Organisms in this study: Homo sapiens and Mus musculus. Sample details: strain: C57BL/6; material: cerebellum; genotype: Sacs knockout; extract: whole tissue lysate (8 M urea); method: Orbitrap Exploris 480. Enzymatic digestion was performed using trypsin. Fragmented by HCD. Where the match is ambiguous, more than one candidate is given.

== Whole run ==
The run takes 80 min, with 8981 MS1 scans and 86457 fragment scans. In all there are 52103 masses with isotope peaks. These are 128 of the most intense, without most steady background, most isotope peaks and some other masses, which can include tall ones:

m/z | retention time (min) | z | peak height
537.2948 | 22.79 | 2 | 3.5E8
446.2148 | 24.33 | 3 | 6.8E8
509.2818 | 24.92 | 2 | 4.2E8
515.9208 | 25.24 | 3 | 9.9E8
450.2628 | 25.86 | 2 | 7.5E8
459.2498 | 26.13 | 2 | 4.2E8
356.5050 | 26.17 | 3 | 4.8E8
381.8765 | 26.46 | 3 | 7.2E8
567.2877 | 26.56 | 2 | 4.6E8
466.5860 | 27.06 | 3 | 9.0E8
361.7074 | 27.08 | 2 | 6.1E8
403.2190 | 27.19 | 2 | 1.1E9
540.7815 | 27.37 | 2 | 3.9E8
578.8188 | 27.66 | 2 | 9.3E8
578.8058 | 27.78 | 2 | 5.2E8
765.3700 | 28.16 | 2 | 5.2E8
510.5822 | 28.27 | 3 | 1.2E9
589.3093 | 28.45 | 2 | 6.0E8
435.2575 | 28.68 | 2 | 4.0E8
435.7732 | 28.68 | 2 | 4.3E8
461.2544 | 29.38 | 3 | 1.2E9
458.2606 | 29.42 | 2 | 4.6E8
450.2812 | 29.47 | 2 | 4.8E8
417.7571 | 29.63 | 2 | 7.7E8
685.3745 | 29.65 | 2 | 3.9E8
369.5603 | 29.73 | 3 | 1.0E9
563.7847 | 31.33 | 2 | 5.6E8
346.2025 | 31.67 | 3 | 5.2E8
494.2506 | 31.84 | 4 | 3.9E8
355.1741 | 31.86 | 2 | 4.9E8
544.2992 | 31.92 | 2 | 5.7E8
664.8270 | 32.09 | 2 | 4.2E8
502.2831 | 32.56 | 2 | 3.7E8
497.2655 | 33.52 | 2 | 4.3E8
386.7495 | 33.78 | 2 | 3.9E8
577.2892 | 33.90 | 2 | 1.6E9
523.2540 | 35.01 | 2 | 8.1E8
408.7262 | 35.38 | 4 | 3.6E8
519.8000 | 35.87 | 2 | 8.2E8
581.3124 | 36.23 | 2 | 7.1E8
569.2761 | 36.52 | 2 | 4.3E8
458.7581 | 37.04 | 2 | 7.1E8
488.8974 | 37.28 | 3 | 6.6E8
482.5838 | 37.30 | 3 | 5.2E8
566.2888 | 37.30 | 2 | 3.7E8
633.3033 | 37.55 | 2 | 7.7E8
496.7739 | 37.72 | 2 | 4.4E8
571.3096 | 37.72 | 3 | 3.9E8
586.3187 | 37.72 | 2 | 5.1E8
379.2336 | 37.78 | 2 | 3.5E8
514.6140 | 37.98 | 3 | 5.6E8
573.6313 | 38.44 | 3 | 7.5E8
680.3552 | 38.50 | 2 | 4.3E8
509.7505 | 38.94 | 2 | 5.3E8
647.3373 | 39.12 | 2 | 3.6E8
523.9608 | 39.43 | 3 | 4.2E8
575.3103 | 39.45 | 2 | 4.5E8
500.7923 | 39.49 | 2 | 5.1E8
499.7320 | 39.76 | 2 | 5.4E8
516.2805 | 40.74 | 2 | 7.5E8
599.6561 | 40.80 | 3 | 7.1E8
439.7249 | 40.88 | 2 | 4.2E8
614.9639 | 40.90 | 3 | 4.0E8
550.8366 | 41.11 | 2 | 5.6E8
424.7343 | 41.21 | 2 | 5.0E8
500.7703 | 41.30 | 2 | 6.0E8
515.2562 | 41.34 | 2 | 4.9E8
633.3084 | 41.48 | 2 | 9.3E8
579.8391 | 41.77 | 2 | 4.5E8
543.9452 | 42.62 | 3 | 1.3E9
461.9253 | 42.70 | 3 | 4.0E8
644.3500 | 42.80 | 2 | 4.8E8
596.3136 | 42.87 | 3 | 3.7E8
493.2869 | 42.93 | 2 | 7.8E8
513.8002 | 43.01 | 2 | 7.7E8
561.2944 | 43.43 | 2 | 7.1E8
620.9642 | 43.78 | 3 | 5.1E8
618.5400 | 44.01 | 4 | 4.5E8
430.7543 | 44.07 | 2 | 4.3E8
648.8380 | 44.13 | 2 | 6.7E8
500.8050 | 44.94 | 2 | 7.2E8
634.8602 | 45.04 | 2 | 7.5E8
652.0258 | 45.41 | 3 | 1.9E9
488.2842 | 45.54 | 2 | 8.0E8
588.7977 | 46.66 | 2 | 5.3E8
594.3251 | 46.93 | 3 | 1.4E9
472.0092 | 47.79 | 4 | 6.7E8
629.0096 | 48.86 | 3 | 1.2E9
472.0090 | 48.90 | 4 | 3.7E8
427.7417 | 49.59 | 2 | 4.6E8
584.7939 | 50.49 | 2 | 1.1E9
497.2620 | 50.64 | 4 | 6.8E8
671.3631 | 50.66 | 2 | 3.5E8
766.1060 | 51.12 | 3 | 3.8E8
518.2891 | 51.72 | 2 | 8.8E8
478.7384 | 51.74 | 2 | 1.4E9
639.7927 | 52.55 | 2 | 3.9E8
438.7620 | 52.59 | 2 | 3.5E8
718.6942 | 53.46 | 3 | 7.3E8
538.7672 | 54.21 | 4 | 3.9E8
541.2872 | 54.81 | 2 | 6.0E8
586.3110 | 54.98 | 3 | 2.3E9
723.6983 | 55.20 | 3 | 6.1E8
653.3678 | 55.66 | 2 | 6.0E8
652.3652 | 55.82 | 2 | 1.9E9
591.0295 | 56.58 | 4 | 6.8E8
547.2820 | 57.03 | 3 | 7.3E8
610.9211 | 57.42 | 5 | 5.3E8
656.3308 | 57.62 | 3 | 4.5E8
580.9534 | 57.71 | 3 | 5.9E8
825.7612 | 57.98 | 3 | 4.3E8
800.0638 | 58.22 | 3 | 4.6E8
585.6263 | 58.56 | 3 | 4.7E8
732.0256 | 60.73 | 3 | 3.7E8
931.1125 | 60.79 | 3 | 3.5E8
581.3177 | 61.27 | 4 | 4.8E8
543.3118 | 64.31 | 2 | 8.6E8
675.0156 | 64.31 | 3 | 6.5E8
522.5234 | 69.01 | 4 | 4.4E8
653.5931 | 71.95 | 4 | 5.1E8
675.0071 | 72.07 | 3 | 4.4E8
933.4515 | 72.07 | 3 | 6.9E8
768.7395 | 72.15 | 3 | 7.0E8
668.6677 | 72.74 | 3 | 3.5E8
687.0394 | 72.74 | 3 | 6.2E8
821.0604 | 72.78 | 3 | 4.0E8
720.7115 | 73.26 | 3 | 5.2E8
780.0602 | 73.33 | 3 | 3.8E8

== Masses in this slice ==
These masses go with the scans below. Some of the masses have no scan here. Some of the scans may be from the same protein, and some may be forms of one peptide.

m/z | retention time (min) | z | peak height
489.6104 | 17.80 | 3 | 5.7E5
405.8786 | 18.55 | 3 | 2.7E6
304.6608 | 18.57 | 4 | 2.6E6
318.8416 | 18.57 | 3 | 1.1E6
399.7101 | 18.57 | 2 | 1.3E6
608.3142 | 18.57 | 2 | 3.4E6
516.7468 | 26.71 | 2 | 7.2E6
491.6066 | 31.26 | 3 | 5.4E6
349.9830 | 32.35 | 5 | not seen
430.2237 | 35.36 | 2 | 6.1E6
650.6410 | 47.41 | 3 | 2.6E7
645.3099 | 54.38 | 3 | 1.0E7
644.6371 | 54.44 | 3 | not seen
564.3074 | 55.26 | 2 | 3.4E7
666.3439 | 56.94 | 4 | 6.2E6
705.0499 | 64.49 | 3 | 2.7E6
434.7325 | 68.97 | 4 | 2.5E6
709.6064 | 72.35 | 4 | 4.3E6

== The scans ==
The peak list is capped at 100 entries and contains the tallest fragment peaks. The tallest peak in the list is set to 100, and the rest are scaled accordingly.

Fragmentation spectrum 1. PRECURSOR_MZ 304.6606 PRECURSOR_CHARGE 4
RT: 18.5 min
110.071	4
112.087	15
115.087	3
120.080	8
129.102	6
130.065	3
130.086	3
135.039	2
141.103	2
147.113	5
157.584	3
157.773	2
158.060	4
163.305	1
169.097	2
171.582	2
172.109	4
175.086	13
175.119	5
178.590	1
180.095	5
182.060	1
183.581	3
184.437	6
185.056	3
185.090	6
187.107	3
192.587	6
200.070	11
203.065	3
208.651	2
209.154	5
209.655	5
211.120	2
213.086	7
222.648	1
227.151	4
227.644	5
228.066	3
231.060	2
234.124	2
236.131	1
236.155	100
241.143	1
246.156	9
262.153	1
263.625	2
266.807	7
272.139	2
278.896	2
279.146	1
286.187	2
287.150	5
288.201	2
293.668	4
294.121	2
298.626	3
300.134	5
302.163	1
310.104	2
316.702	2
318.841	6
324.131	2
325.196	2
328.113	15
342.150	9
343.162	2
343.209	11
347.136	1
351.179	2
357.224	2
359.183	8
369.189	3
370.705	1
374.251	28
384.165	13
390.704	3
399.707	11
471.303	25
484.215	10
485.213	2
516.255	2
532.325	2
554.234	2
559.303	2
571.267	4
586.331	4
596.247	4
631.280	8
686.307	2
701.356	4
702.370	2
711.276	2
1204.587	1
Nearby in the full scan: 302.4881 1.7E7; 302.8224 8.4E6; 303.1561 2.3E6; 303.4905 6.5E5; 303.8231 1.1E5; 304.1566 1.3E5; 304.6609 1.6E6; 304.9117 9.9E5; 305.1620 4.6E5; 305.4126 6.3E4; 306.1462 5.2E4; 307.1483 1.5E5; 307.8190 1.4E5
Annotated peaks: y1 +K at 147.11, y3 +AR at 374.25, y4 +P at 471.30, y4²⁺ at 236.16, y4³⁺ at 157.77, y5 +D at 586.33, y5²⁺ at 293.67, y6 +D at 701.36, y6²⁺ at 351.18, y7²⁺ +P at 399.71, y7³⁺ at 266.81, y8³⁺ +R at 318.84, y1-H2O at 129.10, y1-NH3 at 130.09, y2-NH3 at 286.19, y3-NH3 at 357.22, y4-NH3²⁺ at 227.64, y7-H2O²⁺ at 390.70, a2 at 234.12, int. PA-CO at 141.10, int. PA at 169.10, int. PD-CO at 185.09, int. DD-CO at 203.07, int. PD at 213.09, int. DD at 231.06, int. PAR at 325.20, int. PDD at 328.11, int. RPD at 369.19, int. RPDD at 484.22, int. FRPD at 516.26, R-NH3 immonium at 112.09, F immonium at 120.08
Interpretation: NFRPDDPARK [firm, 99%]
Protein: Dynamin-1 (Dnm1, P39053)

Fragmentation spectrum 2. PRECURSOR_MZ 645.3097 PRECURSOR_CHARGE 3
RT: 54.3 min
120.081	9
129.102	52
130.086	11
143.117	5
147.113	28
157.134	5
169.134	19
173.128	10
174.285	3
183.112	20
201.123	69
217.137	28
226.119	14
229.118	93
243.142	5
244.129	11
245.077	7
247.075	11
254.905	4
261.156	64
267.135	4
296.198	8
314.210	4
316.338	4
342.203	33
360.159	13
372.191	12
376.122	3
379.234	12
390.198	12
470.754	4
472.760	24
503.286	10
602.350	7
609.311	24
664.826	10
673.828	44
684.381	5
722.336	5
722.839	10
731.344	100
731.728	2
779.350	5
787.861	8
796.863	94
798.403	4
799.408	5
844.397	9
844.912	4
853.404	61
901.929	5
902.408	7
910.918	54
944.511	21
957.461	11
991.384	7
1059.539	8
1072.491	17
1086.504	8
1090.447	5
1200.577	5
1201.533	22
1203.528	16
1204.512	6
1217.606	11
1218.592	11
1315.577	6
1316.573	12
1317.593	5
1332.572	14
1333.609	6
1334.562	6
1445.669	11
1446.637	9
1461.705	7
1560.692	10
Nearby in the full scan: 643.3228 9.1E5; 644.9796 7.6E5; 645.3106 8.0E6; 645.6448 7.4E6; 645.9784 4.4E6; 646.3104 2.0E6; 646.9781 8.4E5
Annotated peaks: y1 +K at 147.11, y2 +N at 261.16, y3 +E at 390.20, y4 +L at 503.29, y5 +V at 602.35, y8 +ARD at 944.51, y8²⁺ at 472.76, y9 +D at 1059.54, y11 +GT at 1217.61, y11²⁺ at 609.31, y12²⁺ +E at 673.83, y13²⁺ +D at 731.34, y14²⁺ +M at 796.86, y15²⁺ +L at 853.40, y16²⁺ +D at 910.92, b2 +LD at 229.12, b3 +L at 342.20, b12 at 1332.57, y1-H2O at 129.10, y1-NH3 at 130.09, y2-NH3 at 244.13, y3-H2O at 372.19, y4-H2O²⁺ at 243.14, y11-NH3 at 1200.58, y12-H2O²⁺ at 664.83, y13-H2O²⁺ at 722.34, y13-NH3²⁺ at 722.84, y14-H2O²⁺ at 787.86, y15-H2O²⁺ at 844.40, y16-NH3²⁺ at 902.41, a2 at 201.12, a3 at 314.21, int. DE at 245.08, int. MD at 247.08, int. DLM at 360.16
Interpretation: LDLMDEGTDARDVLENK [firm, 99%]
Protein: Dynamin-1 (Dnm1, P39053) (or a close relative)

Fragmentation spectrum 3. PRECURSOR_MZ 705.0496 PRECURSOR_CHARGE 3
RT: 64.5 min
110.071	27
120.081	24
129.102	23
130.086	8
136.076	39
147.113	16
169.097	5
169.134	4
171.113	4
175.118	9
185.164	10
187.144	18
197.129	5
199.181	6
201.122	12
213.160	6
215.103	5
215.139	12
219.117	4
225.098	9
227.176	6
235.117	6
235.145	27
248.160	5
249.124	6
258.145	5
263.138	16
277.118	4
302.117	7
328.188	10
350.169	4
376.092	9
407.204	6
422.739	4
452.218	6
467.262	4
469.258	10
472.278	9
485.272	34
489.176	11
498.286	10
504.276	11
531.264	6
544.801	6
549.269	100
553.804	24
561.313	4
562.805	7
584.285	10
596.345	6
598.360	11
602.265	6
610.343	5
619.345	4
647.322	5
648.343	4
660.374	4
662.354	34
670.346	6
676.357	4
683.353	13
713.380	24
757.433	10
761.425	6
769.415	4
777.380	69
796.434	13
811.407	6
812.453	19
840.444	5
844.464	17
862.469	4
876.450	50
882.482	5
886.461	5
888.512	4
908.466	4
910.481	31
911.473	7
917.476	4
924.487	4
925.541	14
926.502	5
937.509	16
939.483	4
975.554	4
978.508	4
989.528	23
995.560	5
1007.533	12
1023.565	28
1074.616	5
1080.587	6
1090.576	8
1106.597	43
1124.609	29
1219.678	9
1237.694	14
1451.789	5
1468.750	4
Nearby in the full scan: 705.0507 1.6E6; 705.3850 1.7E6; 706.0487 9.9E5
Annotated peaks: y1 +K at 147.11, y2 +T at 248.16, y4 +GM(+15.99) at 452.22, y5 +P at 549.27, y6 +L at 662.35, y7 +D at 777.38, y8 +V at 876.45, y9 +L at 989.53, y10 +T at 1090.58, y16²⁺ at 882.48, y18²⁺ +YS at 1007.53, b2 +VY at 263.14, b3 +S at 350.17, b5 +PH at 584.29, b6 +V at 683.35, b7 +L at 796.43, b8 +N at 910.48, b9 +L at 1023.57, b10 +T at 1124.61, b10²⁺ at 562.81, b11 +L at 1237.69, b11²⁺ at 619.35, b13 +VD at 1451.79, y1-H2O at 129.10, y1-NH3 at 130.09, y5-CH4SO at 485.27, y5-H2O at 531.26, y7-CH4SO at 713.38, y8-CH4SO at 812.45, b10-H2O at 1106.60, b10-H2O²⁺ at 553.80, b11-H2O at 1219.68, b11-H2O²⁺ at 610.34, b12-NH3²⁺ at 660.37, b17-H2O²⁺ at 924.49, a2 at 235.15, a9 at 995.56, int. VL-CO at 185.16, int. LT-CO at 187.14, int. LT-H2O at 197.13, int. VL at 213.16, int. VD at 215.10, int. LT at 215.14, int. PH at 235.12, int. PGM(+15.99) at 302.12, int. LVD at 328.19, int. PHVLN at 561.31, H immonium at 110.07, Y immonium at 136.08
Interpretation: VYSPHVLNLTLVDLPGM(+15.99)TK [firm, 99%]
Protein: Dynamin-1 (Dnm1, P39053)

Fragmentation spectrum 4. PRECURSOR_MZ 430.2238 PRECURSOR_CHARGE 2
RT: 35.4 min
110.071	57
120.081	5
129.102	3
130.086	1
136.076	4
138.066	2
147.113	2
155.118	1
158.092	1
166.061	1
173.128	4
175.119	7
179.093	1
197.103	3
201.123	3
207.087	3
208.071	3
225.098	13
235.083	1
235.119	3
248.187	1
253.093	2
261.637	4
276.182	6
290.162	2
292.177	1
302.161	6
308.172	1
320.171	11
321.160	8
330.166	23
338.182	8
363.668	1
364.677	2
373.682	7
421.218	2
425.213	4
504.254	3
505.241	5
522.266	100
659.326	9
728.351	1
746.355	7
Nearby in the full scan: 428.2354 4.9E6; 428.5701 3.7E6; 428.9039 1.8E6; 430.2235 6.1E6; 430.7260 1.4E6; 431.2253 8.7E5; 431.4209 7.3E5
Annotated peaks: y1 +R at 175.12, y3 +SY at 425.21, y5 +HP at 659.33, y5²⁺ at 330.17, y6 +S at 746.36, y6²⁺ at 373.68, b2 +LS at 201.12, b3 +H at 338.18, b5 +PS at 522.27, b5²⁺ at 261.64, y1-NH3 at 158.09, y4-NH3 at 505.24, y6-H2O at 728.35, y6-H2O²⁺ at 364.68, b3-H2O at 320.17, b5-H2O at 504.25, a2 at 173.13, precursor-H2O²⁺ at 421.22, int. SH-CO at 197.10, int. SH-H2O at 207.09, int. SH at 225.10, int. HP at 235.12, H immonium at 110.07, Y immonium at 136.08
Interpretation: LSHPSYR [firm, 99%]
Protein: Dynamin-1 (Dnm1, P39053)

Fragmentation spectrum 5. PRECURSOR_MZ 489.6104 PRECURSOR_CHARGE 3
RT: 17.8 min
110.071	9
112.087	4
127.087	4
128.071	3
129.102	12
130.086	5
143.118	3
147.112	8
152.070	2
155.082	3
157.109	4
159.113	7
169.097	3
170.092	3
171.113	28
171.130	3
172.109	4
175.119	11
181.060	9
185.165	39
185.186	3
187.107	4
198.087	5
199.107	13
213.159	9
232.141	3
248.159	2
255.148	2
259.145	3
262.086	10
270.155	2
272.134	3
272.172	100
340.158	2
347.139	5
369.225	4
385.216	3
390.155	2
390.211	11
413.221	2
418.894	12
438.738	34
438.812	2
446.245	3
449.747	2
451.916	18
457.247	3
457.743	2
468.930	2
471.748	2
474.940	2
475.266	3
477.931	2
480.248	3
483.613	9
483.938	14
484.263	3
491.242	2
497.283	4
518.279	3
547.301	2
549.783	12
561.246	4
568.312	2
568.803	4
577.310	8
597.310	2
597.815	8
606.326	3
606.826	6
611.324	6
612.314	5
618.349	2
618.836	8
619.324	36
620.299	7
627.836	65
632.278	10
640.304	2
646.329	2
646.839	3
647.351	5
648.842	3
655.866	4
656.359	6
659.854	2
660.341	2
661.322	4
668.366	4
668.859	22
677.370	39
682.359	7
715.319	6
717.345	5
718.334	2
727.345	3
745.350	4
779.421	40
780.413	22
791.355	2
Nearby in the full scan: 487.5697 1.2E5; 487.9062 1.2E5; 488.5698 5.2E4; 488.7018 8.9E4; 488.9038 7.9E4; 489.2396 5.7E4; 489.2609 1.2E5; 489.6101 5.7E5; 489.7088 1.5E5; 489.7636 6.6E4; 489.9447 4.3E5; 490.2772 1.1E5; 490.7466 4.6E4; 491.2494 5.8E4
Annotated peaks: y1 +R at 175.12, y2 +G at 232.14, y4²⁺ +RE at 259.15, y5 +E at 646.33, y9²⁺ at 577.31, y10²⁺ +T at 627.84, y10³⁺ at 418.89, y11²⁺ +V at 677.37, y11³⁺ at 451.92, b2 +IV at 213.16, b10²⁺ at 618.35, y1-H2O at 157.11, y7-NH3²⁺ at 449.75, y8-NH3²⁺ at 518.28, y9-H2O²⁺ at 568.31, y9-NH3²⁺ at 568.80, y10-H2O²⁺ at 618.84, y10-NH3²⁺ at 619.32, y11-H2O²⁺ at 668.37, y11-NH3²⁺ at 668.86, a2 at 185.17, precursor-NH3³⁺ at 483.94, H immonium at 110.07, R-NH3 immonium at 112.09
Interpretation: IVTTHIREREGR [firm, 99%]
Protein: Dynamin-1 (Dnm1, P39053)

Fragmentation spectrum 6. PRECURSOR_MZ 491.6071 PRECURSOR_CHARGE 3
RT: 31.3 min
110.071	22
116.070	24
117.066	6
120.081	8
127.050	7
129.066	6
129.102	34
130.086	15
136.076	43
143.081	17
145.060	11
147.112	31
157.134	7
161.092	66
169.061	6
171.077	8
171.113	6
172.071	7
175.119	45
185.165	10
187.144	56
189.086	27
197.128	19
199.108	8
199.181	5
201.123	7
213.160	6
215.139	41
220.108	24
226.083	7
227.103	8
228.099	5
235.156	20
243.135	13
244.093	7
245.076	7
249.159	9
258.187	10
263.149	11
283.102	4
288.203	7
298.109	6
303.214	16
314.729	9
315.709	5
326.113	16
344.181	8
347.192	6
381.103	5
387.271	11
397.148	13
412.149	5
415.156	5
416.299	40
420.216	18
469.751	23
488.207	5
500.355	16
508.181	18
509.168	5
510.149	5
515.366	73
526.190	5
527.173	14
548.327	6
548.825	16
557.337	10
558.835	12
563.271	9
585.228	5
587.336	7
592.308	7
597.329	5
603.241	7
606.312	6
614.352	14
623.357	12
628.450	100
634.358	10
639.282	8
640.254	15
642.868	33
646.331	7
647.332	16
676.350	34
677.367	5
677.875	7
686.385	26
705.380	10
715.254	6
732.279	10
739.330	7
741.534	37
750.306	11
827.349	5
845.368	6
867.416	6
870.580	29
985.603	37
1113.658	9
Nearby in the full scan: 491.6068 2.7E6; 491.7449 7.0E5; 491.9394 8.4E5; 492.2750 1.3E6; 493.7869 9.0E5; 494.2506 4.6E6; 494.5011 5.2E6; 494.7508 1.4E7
Annotated peaks: y1 +K at 147.11, y2 +R at 303.21, y3 +I at 416.30, y4 +V at 515.37, y4²⁺ at 258.19, y5 +L at 628.45, y5²⁺ at 314.73, y6 +I at 741.53, y7 +E at 870.58, y8 +D at 985.60, y9 +Q at 1113.66, y9²⁺ at 557.34, y10²⁺ +N at 614.35, y11²⁺ +G at 642.87, y12²⁺ +S at 686.39, b2 +TS at 189.09, b5 +GNQ at 488.21, b6 +D at 603.24, b7 +E at 732.28, b8 +I at 845.37, y1-H2O at 129.10, y1-NH3 at 130.09, y9-H2O²⁺ at 548.33, y9-NH3²⁺ at 548.83, y11-NH3²⁺ at 634.36, y12-NH3²⁺ at 677.88, b2-H2O at 171.08, b3-H2O at 228.10, b6-H2O at 585.23, b7-NH3 at 715.25, b8-H2O at 827.35, a2 at 161.09, int. SG-CO at 117.07, int. SG-H2O at 127.05, int. SG at 145.06, int. GN at 172.07, int. LV-CO at 185.17, int. LV at 213.16, int. EI-CO at 215.14, int. EI at 243.14, int. QD at 244.09, int. DE at 245.08, int. GNQD at 415.16
Interpretation: TSGNQDEILVIRK [firm, 99%]
Protein: Dynamin-1 (Dnm1, P39053)

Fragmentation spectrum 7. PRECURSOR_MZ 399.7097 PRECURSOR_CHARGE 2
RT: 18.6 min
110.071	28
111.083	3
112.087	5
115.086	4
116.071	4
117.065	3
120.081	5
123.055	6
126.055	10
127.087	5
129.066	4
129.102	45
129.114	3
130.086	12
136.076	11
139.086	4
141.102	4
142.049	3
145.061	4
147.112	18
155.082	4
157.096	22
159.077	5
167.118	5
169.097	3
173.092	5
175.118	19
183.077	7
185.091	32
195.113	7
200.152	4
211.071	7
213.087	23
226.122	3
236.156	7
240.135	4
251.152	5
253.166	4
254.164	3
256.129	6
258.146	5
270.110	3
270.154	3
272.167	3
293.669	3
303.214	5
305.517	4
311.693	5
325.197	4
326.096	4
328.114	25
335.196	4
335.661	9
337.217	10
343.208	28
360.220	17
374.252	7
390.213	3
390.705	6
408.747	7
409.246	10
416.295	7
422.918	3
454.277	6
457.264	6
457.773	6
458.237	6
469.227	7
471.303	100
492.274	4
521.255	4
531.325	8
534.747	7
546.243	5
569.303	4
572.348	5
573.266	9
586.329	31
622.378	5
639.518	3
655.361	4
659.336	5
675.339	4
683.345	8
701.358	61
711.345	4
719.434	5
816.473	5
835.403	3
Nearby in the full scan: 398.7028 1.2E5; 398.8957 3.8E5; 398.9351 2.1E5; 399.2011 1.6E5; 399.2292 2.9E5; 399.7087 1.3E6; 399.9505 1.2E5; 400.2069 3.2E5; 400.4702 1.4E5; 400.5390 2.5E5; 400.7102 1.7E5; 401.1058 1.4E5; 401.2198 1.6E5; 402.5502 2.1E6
Compared with scan 1, this peptide measures about 417.21 Da lighter. Recurring here: scan 1's y1, y3, y4, y4²⁺, y5, y5²⁺ and y6.
Annotated peaks: y1 +K at 147.11, y2 +R at 303.21, y3 +A at 374.25, y4 +P at 471.30, y4²⁺ at 236.16, y5 +D at 586.33, y5²⁺ at 293.67, y6 +D at 701.36, b2 +PD at 213.09, b3 +D at 328.11, y1-H2O at 129.10, y1-NH3 at 130.09, y4-NH3 at 454.28, y5-NH3 at 569.30, y6-H2O at 683.35, a2 at 185.09, precursor-H2O²⁺ at 390.71, int. PA-CO at 141.10, int. PA at 169.10, int. PAR at 325.20, R-NH3 immonium at 112.09, R immonium at 129.11
Interpretation: PDDPARK [firm, 99%]
Protein: Dynamin-1 (Dnm1, P39053)

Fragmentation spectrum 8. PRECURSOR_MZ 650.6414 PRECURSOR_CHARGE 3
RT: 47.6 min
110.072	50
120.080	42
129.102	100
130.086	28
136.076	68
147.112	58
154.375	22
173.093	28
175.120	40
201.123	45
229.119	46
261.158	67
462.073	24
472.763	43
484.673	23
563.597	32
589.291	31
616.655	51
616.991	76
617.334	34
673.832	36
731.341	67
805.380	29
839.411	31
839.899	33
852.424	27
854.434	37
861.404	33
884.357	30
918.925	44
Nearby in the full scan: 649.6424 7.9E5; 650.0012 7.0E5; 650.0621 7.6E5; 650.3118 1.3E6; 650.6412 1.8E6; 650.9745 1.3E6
Against scan 2, this peptide measures about 16.00 Da heavier. Shared peaks include scan 2's b2, y1, y2, y8²⁺, y12²⁺ and y13²⁺. Moved by the same mass, divided by the ion's charge: scan 2's y15²⁺ to 861.40, y16²⁺ to 918.93.
Annotated peaks: y1 +K at 147.11, y2 +N at 261.16, y8²⁺ at 472.76, y12²⁺ at 673.83, y13²⁺ +D at 731.34, y15²⁺ +LM(+15.99) at 861.40, y16²⁺ +D at 918.93, b2 +LD at 229.12, y1-H2O at 129.10, y1-NH3 at 130.09, a2 at 201.12
Interpretation: LDLM(+15.99)DEGTDARDVLENK [good, 90%]
Protein: Dynamin-1 (Dnm1, P39053) (or a close relative)

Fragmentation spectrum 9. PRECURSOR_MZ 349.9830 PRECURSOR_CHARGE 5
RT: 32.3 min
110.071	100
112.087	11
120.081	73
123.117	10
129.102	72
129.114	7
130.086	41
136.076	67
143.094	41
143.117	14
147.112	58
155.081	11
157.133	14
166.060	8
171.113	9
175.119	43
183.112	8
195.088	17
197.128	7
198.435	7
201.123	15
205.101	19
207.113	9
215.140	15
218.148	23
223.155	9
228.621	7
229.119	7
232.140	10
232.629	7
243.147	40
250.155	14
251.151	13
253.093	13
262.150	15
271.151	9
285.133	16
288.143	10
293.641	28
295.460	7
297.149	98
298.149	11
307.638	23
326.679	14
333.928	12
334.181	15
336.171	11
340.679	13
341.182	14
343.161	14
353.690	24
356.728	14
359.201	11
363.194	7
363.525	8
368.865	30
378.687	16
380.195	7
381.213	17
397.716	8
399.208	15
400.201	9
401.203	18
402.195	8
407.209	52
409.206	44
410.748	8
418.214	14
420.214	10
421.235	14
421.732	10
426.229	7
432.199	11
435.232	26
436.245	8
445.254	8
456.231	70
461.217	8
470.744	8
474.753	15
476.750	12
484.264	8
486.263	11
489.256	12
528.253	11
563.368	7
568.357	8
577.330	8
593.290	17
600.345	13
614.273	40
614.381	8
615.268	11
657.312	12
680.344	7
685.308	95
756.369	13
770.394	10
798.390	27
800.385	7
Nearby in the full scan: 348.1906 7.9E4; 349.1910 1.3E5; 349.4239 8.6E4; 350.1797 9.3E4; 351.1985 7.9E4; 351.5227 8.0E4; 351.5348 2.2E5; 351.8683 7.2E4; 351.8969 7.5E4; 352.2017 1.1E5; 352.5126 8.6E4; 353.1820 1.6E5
Annotated peaks: y1 +R at 175.12, y2 +S at 262.15, y3 +H at 399.21, y4 +G at 456.23, y4²⁺ at 228.62, y5 +H at 593.29, y5²⁺ at 297.15, y5³⁺ at 198.44, y6²⁺ +L at 353.69, y7²⁺ +E at 418.21, y8²⁺ +L at 474.75, b2 +RN at 271.15, b3 +M at 402.20, b5 +T(-18.01)E at 614.27, b5²⁺ at 307.64, b6 +A at 685.31, b6²⁺ at 343.16, b7 +L at 798.39, y5-H2O²⁺ at 288.14, y7-H2O²⁺ at 409.21, a1 at 129.11, a6 at 657.31, a7 at 770.39, int. ELH at 380.20, H immonium at 110.07, R-NH3 immonium at 112.09
Interpretation: RNMT(-18.01)EALLELHGHSR [fair, 65%]; or RNMTE(-18.01)ALLELHGHSR [speculative, 25%]
Positional isomers that this scan does not fully resolve.
Protein: Coronin-2B (Coro2b, Q8BH44)

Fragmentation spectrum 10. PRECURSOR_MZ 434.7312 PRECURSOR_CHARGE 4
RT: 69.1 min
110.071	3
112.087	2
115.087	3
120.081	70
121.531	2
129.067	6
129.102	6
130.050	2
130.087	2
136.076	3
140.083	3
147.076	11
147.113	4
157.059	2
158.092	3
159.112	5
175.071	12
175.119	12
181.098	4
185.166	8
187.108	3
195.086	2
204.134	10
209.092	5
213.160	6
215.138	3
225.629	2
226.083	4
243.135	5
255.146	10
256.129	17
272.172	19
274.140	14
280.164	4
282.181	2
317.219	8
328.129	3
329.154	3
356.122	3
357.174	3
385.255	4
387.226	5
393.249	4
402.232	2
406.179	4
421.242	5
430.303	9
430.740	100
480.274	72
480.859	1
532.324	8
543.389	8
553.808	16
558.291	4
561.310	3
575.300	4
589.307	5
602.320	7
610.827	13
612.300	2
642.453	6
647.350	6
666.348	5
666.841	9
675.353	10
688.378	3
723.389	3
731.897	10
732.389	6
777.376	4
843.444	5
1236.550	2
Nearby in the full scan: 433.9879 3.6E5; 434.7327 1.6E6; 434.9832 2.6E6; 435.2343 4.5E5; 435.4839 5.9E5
Annotated peaks: y1 +R at 175.12, y2 +P at 272.17, y3 +L at 385.26, y4 +F at 532.32, y5 +D at 647.35, y6²⁺ +R at 402.23, y7²⁺ +G at 430.74, y8²⁺ +V at 480.27, y9²⁺ +F at 553.81, y10²⁺ +N at 610.83, y11²⁺ +E at 675.35, y12²⁺ +L at 731.90, b2 +SS at 175.07, b3 +V at 274.14, b4 +L at 387.23, b7 +ENF at 777.38, y1-NH3 at 158.09, y2-NH3 at 255.15, y7-NH3 at 843.44, y10-NH3²⁺ at 602.32, y11-H2O²⁺ at 666.35, y11-NH3²⁺ at 666.84, b2-H2O at 157.06, b3-H2O at 256.13, b6-H2O at 612.30, a2 at 147.08, int. SV-CO at 159.11, int. VL-CO at 185.17, int. SV at 187.11, int. VL at 213.16, int. LE-CO at 215.14, int. LE at 243.14, int. GRD at 329.15, int. LEN at 357.17, R-NH3 immonium at 112.09, F immonium at 120.08
Interpretation: SSVLENFVGRDFLPR [firm, 99%]
Protein: Dynamin-1 (Dnm1, P39053) (or a close relative)

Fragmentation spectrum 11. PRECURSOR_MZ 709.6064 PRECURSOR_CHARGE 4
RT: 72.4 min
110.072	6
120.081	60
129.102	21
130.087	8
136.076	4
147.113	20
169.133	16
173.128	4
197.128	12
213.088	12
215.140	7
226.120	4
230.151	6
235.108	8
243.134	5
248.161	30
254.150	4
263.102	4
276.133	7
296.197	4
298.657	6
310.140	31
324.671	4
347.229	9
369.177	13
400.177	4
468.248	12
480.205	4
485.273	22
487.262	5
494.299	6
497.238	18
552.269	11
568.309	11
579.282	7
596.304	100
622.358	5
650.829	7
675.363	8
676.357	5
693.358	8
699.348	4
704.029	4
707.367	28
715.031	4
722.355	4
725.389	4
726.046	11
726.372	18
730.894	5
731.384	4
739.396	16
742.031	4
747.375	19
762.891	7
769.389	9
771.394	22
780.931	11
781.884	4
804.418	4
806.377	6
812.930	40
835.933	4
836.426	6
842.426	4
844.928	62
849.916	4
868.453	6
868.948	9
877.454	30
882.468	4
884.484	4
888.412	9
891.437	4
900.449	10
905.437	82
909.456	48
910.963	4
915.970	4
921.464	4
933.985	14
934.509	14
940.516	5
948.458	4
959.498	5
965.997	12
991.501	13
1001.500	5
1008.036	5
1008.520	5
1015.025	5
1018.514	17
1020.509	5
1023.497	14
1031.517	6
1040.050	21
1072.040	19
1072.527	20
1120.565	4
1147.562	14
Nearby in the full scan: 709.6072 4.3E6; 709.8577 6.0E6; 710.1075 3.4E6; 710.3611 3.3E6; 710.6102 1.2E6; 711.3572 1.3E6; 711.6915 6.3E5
Annotated peaks: y1 +K at 147.11, y2 +T at 248.16, y3 +V at 347.23, y4 +F at 494.30, y5 +Q at 622.36, y6 +M(+15.99) at 769.39, y7 +L at 882.47, y10²⁺ +RDM(+15.99) at 650.83, y11²⁺ +I at 707.37, y12²⁺ +Q at 771.39, y13²⁺ +F at 844.93, y14²⁺ +E at 909.46, y15²⁺ +I at 966.00, y16²⁺ +D at 1023.50, y17²⁺ +P at 1072.04, y17³⁺ at 715.03, y18²⁺ +P at 1120.57, y18³⁺ at 747.38, b2 +VP at 197.13, b3 +V at 296.20, b5 +GD at 468.25, b6 +Q at 596.30, b7 +P at 693.36, b9 +PD at 905.44, b10 +I at 1018.51, b11 +E at 1147.56, y1-H2O at 129.10, y1-NH3 at 130.09, y2-H2O at 230.15, y11-CH4SO²⁺ at 675.36, y12-CH4SO²⁺ at 739.40, y12-NH3²⁺ at 762.89, y13-CH4SO²⁺ at 812.93, y13-H2O²⁺ at 835.93, y13-NH3²⁺ at 836.43, y14-CH4SO²⁺ at 877.45, y14-H2O²⁺ at 900.45, y16-CH4SO²⁺ at 991.50, b6-NH3 at 579.28, b9-NH3 at 888.41, b10-NH3 at 1001.50, a2 at 169.13, a6 at 568.31, int. PD at 213.09, int. IE-CO at 215.14, int. QP at 226.12, int. IE at 243.13, int. PVG at 254.15, int. FQ at 276.13, int. PPD at 310.14, int. PVGD at 369.18, int. PVGDQ at 497.24, int. PPDIE at 552.27, F immonium at 120.08
Interpretation: VPVGDQPPDIEFQIRDM(+15.99)LM(+15.99)QFVTK [good, 95%]
Protein: Dynamin-1 (Dnm1, P39053)

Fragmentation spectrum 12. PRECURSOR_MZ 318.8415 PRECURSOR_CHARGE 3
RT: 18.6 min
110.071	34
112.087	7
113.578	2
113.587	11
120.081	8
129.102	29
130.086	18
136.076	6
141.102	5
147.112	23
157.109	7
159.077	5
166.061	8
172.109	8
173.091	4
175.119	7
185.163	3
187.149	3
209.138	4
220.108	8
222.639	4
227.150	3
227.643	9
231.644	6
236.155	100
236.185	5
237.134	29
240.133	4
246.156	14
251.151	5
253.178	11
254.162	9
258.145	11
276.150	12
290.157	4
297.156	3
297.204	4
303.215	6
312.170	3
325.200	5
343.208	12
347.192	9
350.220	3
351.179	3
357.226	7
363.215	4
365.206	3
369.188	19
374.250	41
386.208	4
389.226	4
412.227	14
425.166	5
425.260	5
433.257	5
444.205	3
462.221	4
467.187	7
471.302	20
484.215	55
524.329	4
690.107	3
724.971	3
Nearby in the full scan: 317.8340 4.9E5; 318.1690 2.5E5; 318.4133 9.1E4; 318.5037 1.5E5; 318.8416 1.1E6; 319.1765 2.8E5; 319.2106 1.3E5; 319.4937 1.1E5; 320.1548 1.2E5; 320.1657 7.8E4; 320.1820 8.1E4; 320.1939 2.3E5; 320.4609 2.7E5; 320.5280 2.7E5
Against scan 7, the neutral mass is about 156.10 Da heavier. The peaks in common include scan 7's y1, y2, y3, y4 and y4²⁺. Shifted by that mass: that scan's b2 to 369.19 (b3 here), b3 to 484.22 (b4 here).
Annotated peaks: y1 +K at 147.11, y2 +R at 303.22, y3 +A at 374.25, y4 +P at 471.30, y4²⁺ at 236.16, y6²⁺ +DD at 351.18, b2 +RP at 254.16, b3 +D at 369.19, b4 +D at 484.22, y1-H2O at 129.10, y1-NH3 at 130.09, y3-NH3 at 357.23, y4-NH3²⁺ at 227.64, b2-NH3 at 237.13, b4-NH3 at 467.19, int. PAR at 325.20, int. PDDP at 425.17, R-NH3 immonium at 112.09
Interpretation: RPDDPARK [firm, 99%]
Protein: Dynamin-1 (Dnm1, P39053)

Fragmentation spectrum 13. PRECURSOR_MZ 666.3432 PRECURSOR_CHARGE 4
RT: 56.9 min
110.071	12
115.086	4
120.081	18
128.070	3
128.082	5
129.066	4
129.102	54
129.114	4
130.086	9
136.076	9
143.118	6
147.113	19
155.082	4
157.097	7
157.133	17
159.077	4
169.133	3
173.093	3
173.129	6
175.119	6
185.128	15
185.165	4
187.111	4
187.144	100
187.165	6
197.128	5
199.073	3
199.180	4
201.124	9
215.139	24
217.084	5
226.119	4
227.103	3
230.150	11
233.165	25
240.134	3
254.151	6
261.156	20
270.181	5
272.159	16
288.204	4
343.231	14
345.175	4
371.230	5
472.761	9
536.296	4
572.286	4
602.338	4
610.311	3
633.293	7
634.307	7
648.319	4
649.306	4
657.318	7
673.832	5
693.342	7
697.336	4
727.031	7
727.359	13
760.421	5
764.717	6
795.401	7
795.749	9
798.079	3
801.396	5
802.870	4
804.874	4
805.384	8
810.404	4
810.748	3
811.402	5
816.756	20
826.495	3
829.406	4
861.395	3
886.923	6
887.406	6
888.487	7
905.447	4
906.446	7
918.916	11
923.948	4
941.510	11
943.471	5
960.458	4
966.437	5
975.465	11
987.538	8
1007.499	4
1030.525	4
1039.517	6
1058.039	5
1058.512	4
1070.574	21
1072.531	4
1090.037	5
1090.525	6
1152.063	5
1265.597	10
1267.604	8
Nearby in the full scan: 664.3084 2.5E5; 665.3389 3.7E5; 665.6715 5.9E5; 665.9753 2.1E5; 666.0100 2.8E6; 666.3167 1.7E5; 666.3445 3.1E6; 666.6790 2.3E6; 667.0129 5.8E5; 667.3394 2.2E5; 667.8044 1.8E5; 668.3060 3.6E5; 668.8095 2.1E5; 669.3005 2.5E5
Relative to scan 8, the neutral mass is about 712.44 Da heavier. Shared peaks include scan 8's y1, y2, y8²⁺, y12²⁺, y15²⁺ and y16²⁺.
Annotated peaks: y1 +K at 147.11, y2 +N at 261.16, y8²⁺ at 472.76, y12²⁺ at 673.83, y14²⁺ +M(+15.99)D at 804.87, y15²⁺ +L at 861.40, y16²⁺ +D at 918.92, y17²⁺ +L at 975.47, y18²⁺ +K at 1039.52, y18³⁺ at 693.34, y19²⁺ +T at 1090.04, y19³⁺ at 727.03, y20³⁺ +I at 764.72, y22³⁺ +GV at 816.76, b2 +TI at 215.14, b3 +G at 272.16, b4 +V at 371.23, b22³⁺ at 801.40, y1-H2O at 129.10, y1-NH3 at 130.09, y10-NH3²⁺ at 572.29, y15-CH4SO²⁺ at 829.41, y17-H2O²⁺ at 966.44, y19-CH4SO²⁺ at 1058.04, b2-H2O at 197.13, b3-H2O at 254.15, b17-NH3²⁺ at 886.92, a2 at 187.14, int. IGV at 270.18, R immonium at 129.11, y19³⁺ 13C at 727.36
Interpretation: TIGVITKLDLM(+15.99)DEGTDARDVLENK [firm, 99%]
Protein: Dynamin-1 (Dnm1, P39053) (or a close relative)

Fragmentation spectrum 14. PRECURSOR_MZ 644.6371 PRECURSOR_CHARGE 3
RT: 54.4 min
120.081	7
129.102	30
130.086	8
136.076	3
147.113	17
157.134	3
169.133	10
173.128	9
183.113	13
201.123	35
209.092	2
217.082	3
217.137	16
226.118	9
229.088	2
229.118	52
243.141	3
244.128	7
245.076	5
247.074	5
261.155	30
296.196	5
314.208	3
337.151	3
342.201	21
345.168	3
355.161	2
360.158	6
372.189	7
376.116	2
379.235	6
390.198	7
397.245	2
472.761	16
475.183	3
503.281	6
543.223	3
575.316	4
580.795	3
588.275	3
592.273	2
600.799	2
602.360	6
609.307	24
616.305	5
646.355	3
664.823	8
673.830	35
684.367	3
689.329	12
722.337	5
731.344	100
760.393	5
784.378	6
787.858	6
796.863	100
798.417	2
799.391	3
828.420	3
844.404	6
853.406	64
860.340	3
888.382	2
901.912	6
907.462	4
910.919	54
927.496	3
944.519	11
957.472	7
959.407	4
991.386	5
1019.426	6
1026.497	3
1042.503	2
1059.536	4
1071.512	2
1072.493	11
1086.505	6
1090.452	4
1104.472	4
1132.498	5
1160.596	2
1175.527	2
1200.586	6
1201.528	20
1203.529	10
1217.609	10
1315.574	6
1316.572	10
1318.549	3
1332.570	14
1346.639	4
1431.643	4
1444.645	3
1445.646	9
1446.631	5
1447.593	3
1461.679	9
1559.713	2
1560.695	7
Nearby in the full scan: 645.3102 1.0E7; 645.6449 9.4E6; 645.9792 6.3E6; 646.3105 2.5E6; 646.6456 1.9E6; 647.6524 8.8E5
Against scan 8, the neutral mass is about 18.01 Da lighter. Shared peaks include that scan's b2, y1, y2, y8²⁺ and y12²⁺. Shifted by that mass, divided by the ion's charge: that scan's y13²⁺ to 722.34.
Annotated peaks: y1 +K at 147.11, y2 +N at 261.16, y3 +E at 390.20, y4 +L at 503.28, y8 at 944.52, y8²⁺ at 472.76, y9 +D at 1059.54, y10 +T at 1160.60, y10²⁺ at 580.80, y11 +G at 1217.61, y11²⁺ at 609.31, y12 +E at 1346.64, y12²⁺ at 673.83, y13²⁺ +D(-18.01) at 722.34, b2 +LD at 229.12, b3 +L at 342.20, y1-H2O at 129.10, y1-NH3 at 130.09, y2-NH3 at 244.13, y3-H2O at 372.19, y4-H2O²⁺ at 243.14, y8-NH3 at 927.50, y9-NH3 at 1042.50, y11-NH3 at 1200.59, y11-NH3²⁺ at 600.80, y12-H2O²⁺ at 664.82, a2 at 201.12, a3 at 314.21
Interpretation: LDLM(+15.99)D(-18.01)EGTDARDVLENK [fair, 70%]; or LDLM(+15.99)DE(-18.01)GTDARDVLENK [speculative, 15%]
Positional isomers that this scan does not fully resolve.
Protein: Dynamin-1 (Dnm1, P39053) (or a close relative)

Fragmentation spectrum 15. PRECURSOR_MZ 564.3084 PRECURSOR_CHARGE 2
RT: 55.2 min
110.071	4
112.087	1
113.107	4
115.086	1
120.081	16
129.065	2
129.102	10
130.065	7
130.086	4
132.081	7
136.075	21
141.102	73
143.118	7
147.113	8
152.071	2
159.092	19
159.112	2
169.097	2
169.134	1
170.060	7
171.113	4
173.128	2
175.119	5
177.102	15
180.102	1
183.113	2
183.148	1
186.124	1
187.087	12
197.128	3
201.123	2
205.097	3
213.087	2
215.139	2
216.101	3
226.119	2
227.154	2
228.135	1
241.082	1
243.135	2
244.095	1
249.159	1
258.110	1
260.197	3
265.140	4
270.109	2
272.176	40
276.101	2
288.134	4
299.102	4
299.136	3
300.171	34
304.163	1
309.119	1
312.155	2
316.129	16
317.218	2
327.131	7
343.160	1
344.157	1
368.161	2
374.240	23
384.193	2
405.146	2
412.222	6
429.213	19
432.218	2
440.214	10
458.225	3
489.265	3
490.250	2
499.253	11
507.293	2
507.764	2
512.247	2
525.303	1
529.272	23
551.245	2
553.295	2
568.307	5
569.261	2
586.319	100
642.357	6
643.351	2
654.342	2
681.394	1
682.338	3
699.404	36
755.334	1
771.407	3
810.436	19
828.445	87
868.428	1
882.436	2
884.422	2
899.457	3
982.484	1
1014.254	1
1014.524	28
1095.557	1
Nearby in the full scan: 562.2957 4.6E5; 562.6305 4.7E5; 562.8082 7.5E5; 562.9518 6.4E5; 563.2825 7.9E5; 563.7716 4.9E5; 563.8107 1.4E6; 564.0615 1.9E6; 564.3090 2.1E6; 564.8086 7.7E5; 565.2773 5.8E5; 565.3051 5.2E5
Annotated peaks: y1 +K at 147.11, y2 +L at 260.20, y3 +G at 317.22, y4 +G at 374.24, y5 +D at 489.27, y6 +P at 586.32, y7 +I at 699.40, y8 +E at 828.45, y9 +W at 1014.52, y9²⁺ at 507.76, b2 +IW at 300.17, b3 +E at 429.21, y1-H2O at 129.10, y1-NH3 at 130.09, y6-H2O at 568.31, y7-H2O at 681.39, y8-H2O at 810.44, y9-NH3²⁺ at 499.25, a2 at 272.18, int. GL-CO at 143.12, int. GL at 171.11, int. PD at 213.09, int. EI-CO at 215.14, int. GGL at 228.14, int. EI at 243.14, int. PDG at 270.11, int. WE-CO at 288.13, int. WE at 316.13, int. PDGG at 327.13, int. DGGL at 343.16, int. PDGGL at 440.21, W immonium at 159.09
Interpretation: IWEIPDGGLK [firm, 99%]
Protein: Coronin-2B (Coro2b, Q8BH44)

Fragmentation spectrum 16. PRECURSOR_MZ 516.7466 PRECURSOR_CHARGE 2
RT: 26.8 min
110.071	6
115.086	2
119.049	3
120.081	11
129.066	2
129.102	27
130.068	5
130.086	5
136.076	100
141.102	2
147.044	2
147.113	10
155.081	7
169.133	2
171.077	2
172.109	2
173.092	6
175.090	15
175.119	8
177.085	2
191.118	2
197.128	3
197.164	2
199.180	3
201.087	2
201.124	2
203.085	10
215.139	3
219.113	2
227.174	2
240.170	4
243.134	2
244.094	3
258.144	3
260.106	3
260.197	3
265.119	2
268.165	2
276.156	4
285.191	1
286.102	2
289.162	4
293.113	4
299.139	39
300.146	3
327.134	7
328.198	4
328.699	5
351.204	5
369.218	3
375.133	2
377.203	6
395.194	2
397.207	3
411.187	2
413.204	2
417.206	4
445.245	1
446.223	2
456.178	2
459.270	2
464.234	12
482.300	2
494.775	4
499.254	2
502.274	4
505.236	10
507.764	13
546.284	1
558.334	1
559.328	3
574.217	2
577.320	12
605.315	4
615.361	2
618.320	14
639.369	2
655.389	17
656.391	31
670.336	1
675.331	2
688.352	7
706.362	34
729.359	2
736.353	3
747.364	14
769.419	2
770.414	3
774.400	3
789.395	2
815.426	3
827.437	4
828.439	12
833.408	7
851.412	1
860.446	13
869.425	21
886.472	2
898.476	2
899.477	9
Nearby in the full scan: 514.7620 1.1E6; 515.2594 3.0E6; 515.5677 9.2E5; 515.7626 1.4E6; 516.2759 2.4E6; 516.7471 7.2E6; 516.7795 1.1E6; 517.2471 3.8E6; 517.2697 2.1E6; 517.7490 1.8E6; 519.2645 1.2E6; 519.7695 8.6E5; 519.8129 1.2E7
Annotated peaks: y1 +K at 147.11, y2 +E at 276.16, y3 +T at 377.20, y4 +S at 464.23, y5 +I at 577.32, y5²⁺ at 289.16, y6 +E at 706.36, y7 +Y at 869.43, b2 +YY at 327.13, b3 +E at 456.18, y1-H2O at 129.10, y1-NH3 at 130.09, y2-H2O at 258.14, y4-H2O at 446.22, y6-H2O at 688.35, y7-H2O at 851.41, a2 at 299.14, int. IS at 201.12, int. EI-CO at 215.14, int. EI at 243.13, int. YE-CO at 265.12, int. YE at 293.11, Y immonium at 136.08
Interpretation: YYEISTEK [firm, 99%]
Protein: Coronin-2B (Coro2b, Q8BH44)

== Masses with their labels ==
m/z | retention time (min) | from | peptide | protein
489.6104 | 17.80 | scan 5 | IVTTHIREREGR | Dnm1
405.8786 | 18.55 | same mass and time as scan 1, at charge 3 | NFRPDDPARK | Dnm1
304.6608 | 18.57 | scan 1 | NFRPDDPARK | Dnm1
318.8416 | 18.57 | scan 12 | RPDDPARK | Dnm1
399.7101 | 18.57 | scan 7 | PDDPARK | Dnm1
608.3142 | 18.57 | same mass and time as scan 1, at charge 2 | NFRPDDPARK | Dnm1
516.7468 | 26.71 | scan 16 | YYEISTEK | Coro2b
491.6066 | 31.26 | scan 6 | TSGNQDEILVIRK | Dnm1
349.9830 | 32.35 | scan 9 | RNMT(-18.01)EALLELHGHSR (site uncertain) | Coro2b
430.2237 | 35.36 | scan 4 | LSHPSYR | Dnm1
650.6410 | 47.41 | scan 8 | LDLM(+15.99)DEGTDARDVLENK | Dnm1 (or a close relative)
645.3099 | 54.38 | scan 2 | LDLMDEGTDARDVLENK | Dnm1 (or a close relative)
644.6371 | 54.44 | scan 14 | LDLM(+15.99)D(-18.01)EGTDARDVLENK (site uncertain) | Dnm1 (or a close relative)
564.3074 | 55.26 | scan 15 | IWEIPDGGLK | Coro2b
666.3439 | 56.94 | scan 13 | TIGVITKLDLM(+15.99)DEGTDARDVLENK | Dnm1 (or a close relative)
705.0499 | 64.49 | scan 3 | VYSPHVLNLTLVDLPGM(+15.99)TK | Dnm1
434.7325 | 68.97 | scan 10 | SSVLENFVGRDFLPR | Dnm1 (or a close relative)
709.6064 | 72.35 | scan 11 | VPVGDQPPDIEFQIRDM(+15.99)LM(+15.99)QFVTK | Dnm1

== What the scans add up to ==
- Scans 1, 2, 3, 4, 5, 6, 7, 8, 10, 11, 12, 13 and 14: 11 peptides of Dynamin-1 (Dnm1, P39053). These scans cover residues 45-59, 124-166, 200-223, 260-266, 316-325, 459-470 and 511-523 of its 867 residues. 3 of the peptides could also come from a close relative.
- Scans 9, 15 and 16: 3 peptides of Coronin-2B (Coro2b, Q8BH44). These scans cover residues 114-138 and 297-304 of its 480 residues.